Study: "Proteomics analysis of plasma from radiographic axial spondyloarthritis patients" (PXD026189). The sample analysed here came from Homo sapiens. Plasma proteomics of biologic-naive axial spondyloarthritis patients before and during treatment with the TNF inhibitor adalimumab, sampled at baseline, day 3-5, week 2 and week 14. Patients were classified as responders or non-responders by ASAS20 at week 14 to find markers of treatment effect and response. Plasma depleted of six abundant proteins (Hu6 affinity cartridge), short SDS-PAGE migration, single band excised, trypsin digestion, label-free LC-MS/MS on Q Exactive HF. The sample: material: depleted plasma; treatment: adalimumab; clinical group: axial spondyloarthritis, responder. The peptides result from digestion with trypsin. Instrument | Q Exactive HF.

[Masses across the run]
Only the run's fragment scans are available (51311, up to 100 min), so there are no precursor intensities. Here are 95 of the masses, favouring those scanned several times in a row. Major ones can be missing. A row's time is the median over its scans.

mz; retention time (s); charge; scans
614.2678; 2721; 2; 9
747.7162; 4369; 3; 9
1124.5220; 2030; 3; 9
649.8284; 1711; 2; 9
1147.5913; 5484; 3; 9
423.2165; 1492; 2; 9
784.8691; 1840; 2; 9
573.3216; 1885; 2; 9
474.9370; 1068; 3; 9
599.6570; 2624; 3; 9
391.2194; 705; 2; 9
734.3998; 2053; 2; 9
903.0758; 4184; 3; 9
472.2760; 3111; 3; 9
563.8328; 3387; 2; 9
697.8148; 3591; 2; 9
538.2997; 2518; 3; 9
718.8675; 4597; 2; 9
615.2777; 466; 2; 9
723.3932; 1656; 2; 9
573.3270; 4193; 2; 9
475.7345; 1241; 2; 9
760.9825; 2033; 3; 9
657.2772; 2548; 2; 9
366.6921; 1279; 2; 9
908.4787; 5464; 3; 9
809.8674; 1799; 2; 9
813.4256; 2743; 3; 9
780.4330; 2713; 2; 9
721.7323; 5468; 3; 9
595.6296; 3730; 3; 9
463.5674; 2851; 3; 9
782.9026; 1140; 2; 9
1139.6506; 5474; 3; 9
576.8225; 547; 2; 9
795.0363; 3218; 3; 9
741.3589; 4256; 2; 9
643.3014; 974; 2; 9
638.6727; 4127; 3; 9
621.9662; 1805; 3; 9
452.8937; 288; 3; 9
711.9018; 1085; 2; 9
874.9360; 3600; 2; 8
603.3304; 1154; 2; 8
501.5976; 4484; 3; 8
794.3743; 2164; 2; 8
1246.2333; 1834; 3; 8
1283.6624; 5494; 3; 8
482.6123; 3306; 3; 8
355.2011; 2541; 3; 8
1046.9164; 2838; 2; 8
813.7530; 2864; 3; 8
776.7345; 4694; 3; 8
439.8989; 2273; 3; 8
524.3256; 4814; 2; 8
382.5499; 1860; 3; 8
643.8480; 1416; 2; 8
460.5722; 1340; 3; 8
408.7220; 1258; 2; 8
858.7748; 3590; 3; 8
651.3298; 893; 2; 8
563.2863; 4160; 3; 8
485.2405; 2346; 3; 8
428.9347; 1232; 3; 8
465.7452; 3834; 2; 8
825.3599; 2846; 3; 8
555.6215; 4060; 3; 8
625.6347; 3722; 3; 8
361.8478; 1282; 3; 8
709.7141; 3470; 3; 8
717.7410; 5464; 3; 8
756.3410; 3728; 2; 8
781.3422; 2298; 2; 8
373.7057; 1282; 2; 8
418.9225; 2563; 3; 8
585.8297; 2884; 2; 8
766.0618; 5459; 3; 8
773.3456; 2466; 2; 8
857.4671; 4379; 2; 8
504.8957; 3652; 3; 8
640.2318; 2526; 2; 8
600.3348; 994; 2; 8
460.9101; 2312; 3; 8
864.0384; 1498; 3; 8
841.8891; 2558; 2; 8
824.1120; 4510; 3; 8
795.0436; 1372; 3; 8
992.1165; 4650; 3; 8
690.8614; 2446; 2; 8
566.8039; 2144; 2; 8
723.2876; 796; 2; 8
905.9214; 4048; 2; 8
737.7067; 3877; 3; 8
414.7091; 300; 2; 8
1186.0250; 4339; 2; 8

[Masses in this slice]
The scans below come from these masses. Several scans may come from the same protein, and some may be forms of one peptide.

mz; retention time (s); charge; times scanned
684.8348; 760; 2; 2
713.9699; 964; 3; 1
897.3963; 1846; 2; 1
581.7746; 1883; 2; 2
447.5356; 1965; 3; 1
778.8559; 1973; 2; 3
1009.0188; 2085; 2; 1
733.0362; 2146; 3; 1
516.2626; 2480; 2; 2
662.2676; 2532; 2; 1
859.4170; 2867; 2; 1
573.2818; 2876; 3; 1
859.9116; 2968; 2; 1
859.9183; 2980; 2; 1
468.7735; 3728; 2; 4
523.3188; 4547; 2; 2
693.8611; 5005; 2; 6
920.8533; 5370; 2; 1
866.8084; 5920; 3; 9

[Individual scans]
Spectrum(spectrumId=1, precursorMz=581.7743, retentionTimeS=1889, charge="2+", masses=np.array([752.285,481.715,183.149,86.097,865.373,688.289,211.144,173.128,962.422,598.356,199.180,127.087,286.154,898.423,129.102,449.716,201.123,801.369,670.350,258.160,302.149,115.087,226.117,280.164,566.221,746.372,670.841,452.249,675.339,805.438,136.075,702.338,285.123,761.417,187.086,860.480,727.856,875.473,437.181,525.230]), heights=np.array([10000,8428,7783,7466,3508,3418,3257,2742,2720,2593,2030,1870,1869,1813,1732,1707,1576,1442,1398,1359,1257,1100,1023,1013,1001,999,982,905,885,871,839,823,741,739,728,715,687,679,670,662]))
Ranked matches:
  LSPLGEEM(+15.99)RD (prob. 99%)
From: Apolipoprotein A-I (APOA1, P02647)
Fragment matches: L/I immonium (86.10), a2 (173.13), int PL-CO (183.15), b2 (201.12), int PL (211.14), b3-H2O (280.16), y3 (437.18), y8-CH4SO(2+) (449.72), y8(2+) (481.72), y9(2+) (525.23), y4 (566.22), y6-CH4SO (688.29), y6 (752.29), y7-CH4SO (801.37), y7 (865.37), y8-CH4SO (898.42), y8 (962.42)

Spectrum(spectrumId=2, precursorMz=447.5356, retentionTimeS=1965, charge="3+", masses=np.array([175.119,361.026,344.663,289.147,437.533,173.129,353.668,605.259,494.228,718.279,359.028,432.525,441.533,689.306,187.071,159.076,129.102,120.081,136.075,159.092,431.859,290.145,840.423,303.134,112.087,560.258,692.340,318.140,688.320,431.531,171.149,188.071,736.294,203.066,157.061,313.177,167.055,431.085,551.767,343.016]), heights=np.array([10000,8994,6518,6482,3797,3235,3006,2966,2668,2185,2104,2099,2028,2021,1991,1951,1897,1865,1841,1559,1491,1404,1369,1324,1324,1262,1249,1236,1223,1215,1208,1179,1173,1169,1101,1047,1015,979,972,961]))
Ranked matches:
  LSPLGEEMRDR with a calcium ion in place of two protons (+37.947 Da); the site is not settled (prob. 35%)
  something else (prob. 65%)
From: Apolipoprotein A-I (APOA1, P02647), if the peptide is right
Fragment matches: R-NH3 immonium (112.09), a2 (173.13), y1 (175.12), y4(2+) (289.15), y2 (290.15), y5-H2O(2+) (344.66), y5(2+) (353.67), parent-H2O(3+) (441.53), y4-NH3 (560.26), y10-H2O(2+) (605.26), y5-H2O (688.32), y5-NH3 (689.31)

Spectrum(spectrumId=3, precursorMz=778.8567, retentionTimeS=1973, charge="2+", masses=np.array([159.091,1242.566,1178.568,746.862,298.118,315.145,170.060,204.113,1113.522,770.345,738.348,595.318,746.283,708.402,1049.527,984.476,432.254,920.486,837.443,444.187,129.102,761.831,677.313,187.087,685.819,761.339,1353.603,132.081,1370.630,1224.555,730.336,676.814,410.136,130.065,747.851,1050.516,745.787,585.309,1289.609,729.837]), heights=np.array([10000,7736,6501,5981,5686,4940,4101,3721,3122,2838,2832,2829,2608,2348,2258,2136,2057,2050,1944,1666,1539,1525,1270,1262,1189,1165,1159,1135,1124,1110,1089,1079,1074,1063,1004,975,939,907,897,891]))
Ranked matches:
  WQEEM(+15.99)ELYRQ(+0.98)K (prob. 90%)
  WQEEM(+15.99)ELYR(+0.98)QK (prob. 5%)
The doubt is over which residue is modified.
From: Apolipoprotein A-I (APOA1, P02647)
Fragment matches under the best match: y1-H2O (129.10), W immonium (159.09), b2-NH3 (298.12), b2 (315.15), y3 (432.25), b3 (444.19), y4 (595.32), y10-H2O(2+) (676.81), y10-H2O(2+) iso1 (677.31), y10(2+) (685.82), y5 (708.40), parent-NH3(2+) (770.35), y6 (837.44), y7-CH4SO (920.49), y7 (984.48), y8-CH4SO (1049.53), y8 (1113.52), y9-CH4SO (1178.57), y9-H2O (1224.56), y9 (1242.57), y10-NH3 (1353.60), y10 (1370.63)

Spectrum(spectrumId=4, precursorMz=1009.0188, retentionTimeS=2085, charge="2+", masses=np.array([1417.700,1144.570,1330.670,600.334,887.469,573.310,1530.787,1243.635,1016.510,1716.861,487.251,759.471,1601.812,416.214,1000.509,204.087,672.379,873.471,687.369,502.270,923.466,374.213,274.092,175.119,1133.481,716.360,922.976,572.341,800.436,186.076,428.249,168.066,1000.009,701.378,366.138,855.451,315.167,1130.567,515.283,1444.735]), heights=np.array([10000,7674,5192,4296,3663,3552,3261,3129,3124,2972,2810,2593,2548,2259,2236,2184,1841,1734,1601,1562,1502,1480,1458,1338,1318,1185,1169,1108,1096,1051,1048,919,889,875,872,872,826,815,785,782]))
Ranked matches:
  TAKDALSSVQESQVAQQAR (prob. 99%)
From: Apolipoprotein C-III (APOC3, P02656)
Fragment matches: y1 (175.12), int AKD (315.17), y3 (374.21), b4 (416.21), int KDAL (428.25), b5 (487.25), y4 (502.27), a6 (572.34), y5 (573.31), b6 (600.33), y6 (672.38), b7 (687.37), y7 (800.44), b9-H2O (855.45), b9 (873.47), y8 (887.47), y17(2+) (922.98), parent-H2O(2+) (1000.01), parent-NH3(2+) (1000.51), y9 (1016.51), b11 (1130.57), y10 (1144.57), y11 (1243.64), y12 (1330.67), y13 (1417.70), b14 (1444.74), y14 (1530.79), y15 (1601.81), y16 (1716.86)

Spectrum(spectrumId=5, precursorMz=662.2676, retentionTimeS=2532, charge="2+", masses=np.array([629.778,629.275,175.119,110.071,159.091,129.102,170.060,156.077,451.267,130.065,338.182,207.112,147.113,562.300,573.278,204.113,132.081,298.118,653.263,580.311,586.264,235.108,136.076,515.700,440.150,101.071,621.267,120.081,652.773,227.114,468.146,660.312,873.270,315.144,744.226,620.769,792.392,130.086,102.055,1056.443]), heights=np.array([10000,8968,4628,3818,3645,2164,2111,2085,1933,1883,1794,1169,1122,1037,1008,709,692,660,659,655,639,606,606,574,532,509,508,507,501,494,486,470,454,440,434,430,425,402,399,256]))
Ranked matches:
  WQEEM(+15.99)ELYR plus an aluminium ion in place of three protons (+23.958 Da), site not determined (prob. 90%)
From: Apolipoprotein A-I (APOA1, P02647)
Fragment matches: Q immonium (101.07), E immonium (102.06), Y immonium (136.08), W immonium (159.09), y1 (175.12), b2-NH3 (298.12), b2 (315.14), y2 (338.18), a3 (440.15), y3 (451.27), b3 (468.15), y4-H2O (562.30), y4 (580.31), parent-H2O(2+) (653.26), b5 (744.23), y6-CH4SO (792.39), b6 (873.27)

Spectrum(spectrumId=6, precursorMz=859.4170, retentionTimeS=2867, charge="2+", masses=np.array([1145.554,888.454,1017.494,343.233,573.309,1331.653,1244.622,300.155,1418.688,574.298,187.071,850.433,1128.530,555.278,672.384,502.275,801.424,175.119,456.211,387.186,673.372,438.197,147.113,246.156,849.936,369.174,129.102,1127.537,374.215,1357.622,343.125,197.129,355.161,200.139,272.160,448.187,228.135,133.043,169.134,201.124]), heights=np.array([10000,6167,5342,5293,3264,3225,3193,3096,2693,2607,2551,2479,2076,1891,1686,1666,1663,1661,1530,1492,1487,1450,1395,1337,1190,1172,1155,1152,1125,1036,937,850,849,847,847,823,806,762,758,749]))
Against scan 4, the neutral mass is about 299.20 Da lighter. Shared peaks include that scan's y1, y3, y4, y5 and y6.
Ranked matches:
  DALSSVQESQ(+0.98)VAQQAR (prob. 95%)
From: Apolipoprotein C-III (APOC3, P02656)
Fragment matches: y1 (175.12), b2 (187.07), int VQ-CO (200.14), int LS (201.12), int VQ (228.14), y2 (246.16), a3 (272.16), b3 (300.16), b4-H2O (369.17), y3 (374.22), b4 (387.19), b5-H2O (456.21), y4 (502.28), b6-H2O (555.28), y5 (573.31), y6 (672.38), y7 (801.42), y8 (888.45), y9 (1017.49), y10-NH3 (1128.53), y11 (1244.62), y12 (1331.65), y13 (1418.69)

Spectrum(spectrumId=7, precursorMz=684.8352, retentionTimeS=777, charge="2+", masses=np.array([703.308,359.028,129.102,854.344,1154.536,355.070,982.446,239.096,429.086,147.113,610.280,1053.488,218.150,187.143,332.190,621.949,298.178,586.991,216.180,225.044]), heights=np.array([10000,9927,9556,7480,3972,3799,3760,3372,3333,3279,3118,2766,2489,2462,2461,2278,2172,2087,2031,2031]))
Ranked matches:
  ITTAKEN(+0.98)YDNAK (prob. 95%)
From: Attractin (ATRN, O75882)
Fragment matches: y1-H2O (129.10), y1 (147.11), a2 (187.14), y2 (218.15), b3-H2O (298.18), y3 (332.19), y5 (610.28), y7 (854.34), y8 (982.45), y9 (1053.49), y10 (1154.54)

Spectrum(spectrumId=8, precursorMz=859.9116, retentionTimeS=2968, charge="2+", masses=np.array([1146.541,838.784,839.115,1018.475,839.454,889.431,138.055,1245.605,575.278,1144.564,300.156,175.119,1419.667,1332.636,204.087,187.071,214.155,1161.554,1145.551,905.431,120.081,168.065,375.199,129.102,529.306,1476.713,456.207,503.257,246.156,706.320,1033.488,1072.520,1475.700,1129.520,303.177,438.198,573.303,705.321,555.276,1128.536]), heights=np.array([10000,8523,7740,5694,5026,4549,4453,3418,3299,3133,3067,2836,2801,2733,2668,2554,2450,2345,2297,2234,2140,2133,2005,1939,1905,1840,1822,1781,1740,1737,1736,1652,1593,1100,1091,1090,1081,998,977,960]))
Relative to scan 6, the neutral mass is about 0.99 Da heavier. The peaks in common include scan 6's b2, b3, y1 and y2. Shifted by that mass: that scan's y3 to 375.20, y8 to 889.43, y9 to 1018.48, y11 to 1245.61, y12 to 1332.64.
Ranked matches:
  DALSSVQESQVAQ(+0.98)Q(+0.98)AR (prob. 60%)
  DALSSVQESQ(+0.98)VAQQ(+0.98)AR (prob. 15%)
  something else (prob. 25%)
The doubt is over which residue is modified.
From: Apolipoprotein C-III (APOC3, P02656), if the peptide is right
Fragment matches under the best match: y1 (175.12), b2 (187.07), y2 (246.16), b3 (300.16), y3 (375.20), b5-H2O (456.21), b6-H2O (555.28), y5 (575.28), y8 (889.43), y9 (1018.48), y10-H2O (1128.54), y10-NH3 (1129.52), b11 (1144.56), y10 (1146.54), y11 (1245.61), y12 (1332.64), y13 (1419.67)

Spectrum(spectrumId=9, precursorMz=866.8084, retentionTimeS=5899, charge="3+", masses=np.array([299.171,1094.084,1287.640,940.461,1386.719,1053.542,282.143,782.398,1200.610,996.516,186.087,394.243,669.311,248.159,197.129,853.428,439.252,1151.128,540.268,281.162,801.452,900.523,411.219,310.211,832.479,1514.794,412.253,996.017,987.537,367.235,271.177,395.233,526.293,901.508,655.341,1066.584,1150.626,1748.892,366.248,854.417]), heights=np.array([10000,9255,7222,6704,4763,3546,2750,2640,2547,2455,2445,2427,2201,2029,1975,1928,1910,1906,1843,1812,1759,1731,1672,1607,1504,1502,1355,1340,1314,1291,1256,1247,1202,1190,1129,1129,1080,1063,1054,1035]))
Ranked matches:
  QGLLPVLESFKVSFLSALEEYTK (prob. 99%)
From: Apolipoprotein A-I (APOA1, P02647)
Fragment matches: b2 (186.09), int PV (197.13), y2 (248.16), a3 (271.18), b3-H2O (281.16), b3-NH3 (282.14), b3 (299.17), int LPV (310.21), b4-H2O (394.24), b4-NH3 (395.23), y3 (411.22), b4 (412.25), int PVLE (439.25), y4 (540.27), y5 (669.31), y6 (782.40), b8-H2O (832.48), y7 (853.43), y8 (940.46), y17(2+) (996.02), y17(2+) iso1 (996.52), y9 (1053.54), b10-H2O (1066.58), y19(2+) (1094.08), y20(2+) (1150.63), y20(2+) iso1 (1151.13), y10 (1200.61), y11 (1287.64), y12 (1386.72), y13 (1514.79), y15 (1748.89)

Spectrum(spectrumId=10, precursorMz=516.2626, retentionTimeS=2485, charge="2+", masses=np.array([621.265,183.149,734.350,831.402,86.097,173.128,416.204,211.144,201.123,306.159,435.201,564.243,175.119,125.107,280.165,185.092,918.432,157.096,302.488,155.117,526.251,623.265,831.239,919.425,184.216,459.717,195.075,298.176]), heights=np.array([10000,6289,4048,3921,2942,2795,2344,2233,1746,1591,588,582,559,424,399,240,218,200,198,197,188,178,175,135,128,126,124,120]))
Against scan 1, this peptide measures about 131.02 Da lighter. Recurring here: scan 1's b2. Shifted by that mass: that scan's y3 to 306.16 (y2 here), y4 to 435.20 (y3 here), y6 to 621.27 (y5 here), y7 to 734.35 (y6 here), y8 to 831.40 (y7 here).
Ranked matches:
  LSPLGEEMR (prob. 99%)
From: Apolipoprotein A-I (APOA1, P02647)
Fragment matches: L/I immonium (86.10), int SP-CO (157.10), a2 (173.13), y1 (175.12), int PL-CO (183.15), int SP (185.09), b2 (201.12), int PL (211.14), b3-H2O (280.17), b3 (298.18), y2 (306.16), y7(2+) (416.20), y3 (435.20), y8(2+) (459.72), int PLGEE (526.25), y4 (564.24), y5 (621.27), y6 (734.35), y7 (831.40), y8 (918.43)

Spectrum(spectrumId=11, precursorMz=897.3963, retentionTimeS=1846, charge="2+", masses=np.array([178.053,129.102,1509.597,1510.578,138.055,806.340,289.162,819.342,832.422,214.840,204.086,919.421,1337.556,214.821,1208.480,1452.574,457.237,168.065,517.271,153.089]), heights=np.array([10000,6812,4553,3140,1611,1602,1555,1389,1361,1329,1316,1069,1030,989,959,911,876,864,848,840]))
Ranked matches:
  GVKGDEC(+57.02)Q(+0.98)LC(+57.02)EVENR (prob. 98%)
From: Attractin (ATRN, O75882)
Fragment matches: a2 (129.10), y2 (289.16), b5 (457.24), y4 (517.27), y6 (806.34), y13(2+) (819.34), y7 (919.42), y9 (1208.48), y10 (1337.56), y11 (1452.57), y12 (1509.60)

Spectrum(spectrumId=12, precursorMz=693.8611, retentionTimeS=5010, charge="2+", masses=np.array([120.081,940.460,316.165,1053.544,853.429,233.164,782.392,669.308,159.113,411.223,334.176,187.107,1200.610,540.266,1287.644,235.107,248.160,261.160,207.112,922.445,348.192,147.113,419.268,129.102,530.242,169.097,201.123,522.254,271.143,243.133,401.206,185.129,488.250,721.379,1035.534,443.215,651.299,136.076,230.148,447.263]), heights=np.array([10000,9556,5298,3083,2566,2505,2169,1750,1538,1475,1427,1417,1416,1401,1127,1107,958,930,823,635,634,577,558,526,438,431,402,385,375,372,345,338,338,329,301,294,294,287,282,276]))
Compared with scan 9, this peptide measures about 1211.70 Da lighter. The peaks in common include scan 9's y4, y5, y6, y7, y8, y9, y10 and y11.
Ranked matches:
  VSFLSALEEYTK (prob. 99%)
From: Apolipoprotein A-I (APOA1, P02647)
Fragment matches: F immonium (120.08), y1-H2O (129.10), Y immonium (136.08), y1 (147.11), a2 (159.11), b2-H2O (169.10), int AL (185.13), b2 (187.11), int LS (201.12), int SF-CO (207.11), y2-H2O (230.15), int FL-CO (233.16), int SF (235.11), int LE (243.13), y2 (248.16), int FL (261.16), b3-H2O (316.17), b3 (334.18), int SFL (348.19), y3 (411.22), int ALEE (443.22), b4 (447.26), y4-H2O (522.25), y4 (540.27), y5-H2O (651.30), y5 (669.31), y6 (782.39), y7 (853.43), y8-H2O (922.45), y8 (940.46), y9-H2O (1035.53), y9 (1053.54), y10 (1200.61), y11 (1287.64)

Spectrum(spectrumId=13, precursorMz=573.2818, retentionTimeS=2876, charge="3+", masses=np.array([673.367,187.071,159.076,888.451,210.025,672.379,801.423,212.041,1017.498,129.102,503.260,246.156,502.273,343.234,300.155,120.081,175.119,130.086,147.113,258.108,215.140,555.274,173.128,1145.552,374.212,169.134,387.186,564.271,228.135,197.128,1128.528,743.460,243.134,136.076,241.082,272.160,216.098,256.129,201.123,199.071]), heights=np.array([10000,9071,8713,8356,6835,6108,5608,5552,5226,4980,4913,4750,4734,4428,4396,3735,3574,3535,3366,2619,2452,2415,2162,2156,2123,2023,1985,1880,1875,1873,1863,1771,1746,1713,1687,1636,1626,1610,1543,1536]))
Same neutral mass as scan 6, in a different charge state and at about the same time. Recurring here: scan 6's y1, y2, y3, y4, y6, y7, y8 and y9.
Ranked matches:
  DALSSVQESQ(+0.98)VAQQAR (prob. 85%)
  DALSSVQESQVAQ(+0.98)QAR (prob. 10%)
The doubt is over which residue is modified.
From: Apolipoprotein C-III (APOC3, P02656)
Fragment matches under the best match: a2 (159.08), int LS-CO (173.13), y1 (175.12), b2 (187.07), int LS (201.12), int VQ (228.14), y2 (246.16), int QE (258.11), a3 (272.16), b3 (300.16), y3 (374.21), b4 (387.19), y4 (502.27), b6-H2O (555.27), y10-H2O(2+) (564.27), y6 (672.38), y7 (801.42), y8 (888.45), y9 (1017.50)

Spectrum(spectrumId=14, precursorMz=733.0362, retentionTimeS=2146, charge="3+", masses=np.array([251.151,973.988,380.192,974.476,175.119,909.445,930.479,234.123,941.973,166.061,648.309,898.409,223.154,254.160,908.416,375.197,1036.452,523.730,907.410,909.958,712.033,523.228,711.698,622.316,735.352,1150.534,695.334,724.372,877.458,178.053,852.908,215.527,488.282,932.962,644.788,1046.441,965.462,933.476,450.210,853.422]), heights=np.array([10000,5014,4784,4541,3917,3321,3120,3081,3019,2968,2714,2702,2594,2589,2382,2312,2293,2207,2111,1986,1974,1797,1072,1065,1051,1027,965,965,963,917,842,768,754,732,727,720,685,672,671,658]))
Ranked matches:
  LHELQ(+0.98)EKLSPLGEEM(+15.99)RDR (prob. 70%)
  something else (prob. 30%)
From: Apolipoprotein A-I (APOA1, P02647), if the peptide is right
Fragment matches: y1 (175.12), a2 (223.15), b2 (251.15), b3 (380.19), b5 (622.32), y17(3+) (695.33), parent-CH4SO(3+) (711.70), parent-CH4SO(3+) iso1 (712.03), y14(2+) (852.91), y15-CH4SO(2+) (877.46), y15(2+) (909.45), y16-CH4SO(2+) (941.97), y16-NH3(2+) (965.46), y16(2+) (973.99)

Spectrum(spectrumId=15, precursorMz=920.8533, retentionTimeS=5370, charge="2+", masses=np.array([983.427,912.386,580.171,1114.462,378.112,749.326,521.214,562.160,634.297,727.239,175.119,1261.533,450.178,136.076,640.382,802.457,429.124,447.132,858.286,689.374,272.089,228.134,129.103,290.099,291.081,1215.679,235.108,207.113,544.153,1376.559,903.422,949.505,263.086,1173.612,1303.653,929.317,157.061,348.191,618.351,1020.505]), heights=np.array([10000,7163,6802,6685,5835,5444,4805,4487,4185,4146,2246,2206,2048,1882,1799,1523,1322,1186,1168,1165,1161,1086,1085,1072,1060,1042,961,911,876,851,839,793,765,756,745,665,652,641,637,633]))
Ranked matches:
  C(+39.99)FSSDFMAYDIAC(+57.02)DR (prob. 75%)
  something else (prob. 25%)
From: Attractin (ATRN, O75882), if the peptide is right
Fragment matches: Y immonium (136.08), y1 (175.12), int FS-CO (207.11), int FS (235.11), a2 (263.09), int SSD-H2O (272.09), int SSD (290.10), b2 (291.08), b3 (378.11), b4-H2O (447.13), y3 (450.18), y4 (521.21), b5-H2O (562.16), b5 (580.17), y5 (634.30), b6 (727.24), y6 (749.33), b7 (858.29), y7 (912.39), b8 (929.32), y8 (983.43), y9 (1114.46), y10 (1261.53), y11 (1376.56)

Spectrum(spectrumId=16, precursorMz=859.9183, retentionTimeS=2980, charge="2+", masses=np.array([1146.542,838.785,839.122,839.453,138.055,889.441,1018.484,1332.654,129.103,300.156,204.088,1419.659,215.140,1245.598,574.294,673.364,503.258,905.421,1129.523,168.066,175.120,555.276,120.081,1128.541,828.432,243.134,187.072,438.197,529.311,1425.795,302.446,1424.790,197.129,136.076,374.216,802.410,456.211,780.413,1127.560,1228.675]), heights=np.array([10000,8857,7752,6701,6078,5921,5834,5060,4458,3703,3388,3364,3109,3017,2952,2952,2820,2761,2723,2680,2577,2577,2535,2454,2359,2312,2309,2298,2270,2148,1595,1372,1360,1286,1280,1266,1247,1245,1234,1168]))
Against scan 13, the neutral mass is about 1.00 Da heavier. Shared peaks include scan 13's b2, b3, y1 and y3. Shifted by that mass: that scan's y6 to 673.36, y7 to 802.41, y8 to 889.44, y9 to 1018.48.
Ranked matches:
  DALSSVQESQ(+0.98)VAQ(+0.98)QAR (prob. 95%)
From: Apolipoprotein C-III (APOC3, P02656)
Fragment matches: y1 (175.12), b2 (187.07), b3 (300.16), y3 (374.22), b5-H2O (456.21), y4 (503.26), b6-H2O (555.28), y5 (574.29), y6 (673.36), y7 (802.41), y8 (889.44), y9 (1018.48), y10-H2O (1128.54), y10-NH3 (1129.52), y10 (1146.54), y12 (1332.65)

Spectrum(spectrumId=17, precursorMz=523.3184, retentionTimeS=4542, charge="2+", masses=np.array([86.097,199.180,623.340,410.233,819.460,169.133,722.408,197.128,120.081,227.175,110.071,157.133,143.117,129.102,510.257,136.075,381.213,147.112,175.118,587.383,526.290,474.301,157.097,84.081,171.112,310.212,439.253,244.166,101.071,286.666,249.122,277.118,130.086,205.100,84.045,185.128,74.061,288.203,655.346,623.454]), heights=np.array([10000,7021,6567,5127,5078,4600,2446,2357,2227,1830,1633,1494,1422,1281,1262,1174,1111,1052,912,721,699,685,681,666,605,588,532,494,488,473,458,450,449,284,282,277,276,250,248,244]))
Ranked matches:
  LLPVLESFK (prob. 99%)
From: Apolipoprotein A-I (APOA1, P02647)
Fragment matches: E-H2O immonium (84.05), K-NH3 immonium (84.08), L/I immonium (86.10), F immonium (120.08), y1-H2O (129.10), y1-NH3 (130.09), y1 (147.11), int PV-CO (169.13), int PV (197.13), a2 (199.18), b2 (227.18), int LPV (310.21), y3 (381.21), y7(2+) (410.23), int PVLE (439.25), y4 (510.26), int PVLES (526.29), y5 (623.34), y6 (722.41), y7 (819.46)

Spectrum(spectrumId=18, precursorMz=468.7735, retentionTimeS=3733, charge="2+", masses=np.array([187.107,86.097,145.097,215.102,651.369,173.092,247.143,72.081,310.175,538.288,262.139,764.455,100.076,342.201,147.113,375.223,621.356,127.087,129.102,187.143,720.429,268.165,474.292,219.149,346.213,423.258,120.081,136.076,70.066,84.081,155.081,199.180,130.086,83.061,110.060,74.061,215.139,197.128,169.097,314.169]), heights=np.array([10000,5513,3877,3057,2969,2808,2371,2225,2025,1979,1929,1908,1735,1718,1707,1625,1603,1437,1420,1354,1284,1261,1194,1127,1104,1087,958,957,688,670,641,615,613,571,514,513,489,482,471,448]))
Ranked matches: none found

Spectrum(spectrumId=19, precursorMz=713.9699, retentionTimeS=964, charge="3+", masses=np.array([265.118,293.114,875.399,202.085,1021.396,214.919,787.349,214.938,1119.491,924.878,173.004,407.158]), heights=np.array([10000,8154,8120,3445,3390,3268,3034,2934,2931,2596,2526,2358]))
Ranked matches:
  YENC(+57.02)PKDNPM(+15.99)YYC(+57.02)NKK (prob. 90%)
From: Attractin (ATRN, O75882)
Fragment matches: a2 (265.12), b2 (293.11), b3 (407.16), y12(2+) (787.35), y6 (875.40), b8 (1021.40), y8 (1119.49)

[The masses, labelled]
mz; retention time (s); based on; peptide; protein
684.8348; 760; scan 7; ITTAKEN(+0.98)YDNAK; ATRN
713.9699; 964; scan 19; YENC(+57.02)PKDNPM(+15.99)YYC(+57.02)NKK; ATRN
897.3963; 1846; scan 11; GVKGDEC(+57.02)Q(+0.98)LC(+57.02)EVENR; ATRN
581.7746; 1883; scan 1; LSPLGEEM(+15.99)RD; APOA1
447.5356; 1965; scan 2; LSPLGEEMRDR with a calcium ion in place of two protons (+37.947 Da) (unlocalised) (only a guess); APOA1, if the peptide is right
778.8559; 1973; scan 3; WQEEM(+15.99)ELYRQ(+0.98)K (site uncertain); APOA1
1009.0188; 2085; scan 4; TAKDALSSVQESQVAQQAR; APOC3
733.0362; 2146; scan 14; LHELQ(+0.98)EKLSPLGEEM(+15.99)RDR (uncertain); APOA1, if the peptide is right
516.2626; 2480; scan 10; LSPLGEEMR; APOA1
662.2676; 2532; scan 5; WQEEM(+15.99)ELYR with an aluminium ion in place of three protons (+23.958 Da) (unlocalised); APOA1
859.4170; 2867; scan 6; DALSSVQESQ(+0.98)VAQQAR; APOC3
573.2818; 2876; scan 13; DALSSVQESQ(+0.98)VAQQAR (site uncertain); APOC3
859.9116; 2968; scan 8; DALSSVQESQVAQ(+0.98)Q(+0.98)AR (uncertain); APOC3, if the peptide is right
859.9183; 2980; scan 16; DALSSVQESQ(+0.98)VAQ(+0.98)QAR; APOC3
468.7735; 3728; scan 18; unlabelled; -
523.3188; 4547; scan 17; LLPVLESFK; APOA1
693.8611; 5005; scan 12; VSFLSALEEYTK; APOA1
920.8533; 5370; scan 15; C(+39.99)FSSDFMAYDIAC(+57.02)DR (uncertain); ATRN, if the peptide is right
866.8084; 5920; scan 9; QGLLPVLESFKVSFLSALEEYTK; APOA1

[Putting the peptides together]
- Scans 1, 3, 5, 9, 10, 12 and 17: 7 peptides of Apolipoprotein A-I (APOA1, P02647). These scans cover residues 132-142, 165-174 and 240-262 of its 267 residues. Scans 2 and 14 may belong here too.
- Scans 4, 6, 13 and 16: 2 peptides of Apolipoprotein C-III (APOC3, P02656). These scans cover residues 42-60 of its 99 residues. Scan 8 may belong here too.
- Scans 7, 11 and 19: 3 peptides of Attractin (ATRN, O75882). These scans cover residues 744-759, 802-813 and 1131-1145 of its 1429 residues. Scan 15 may belong here too.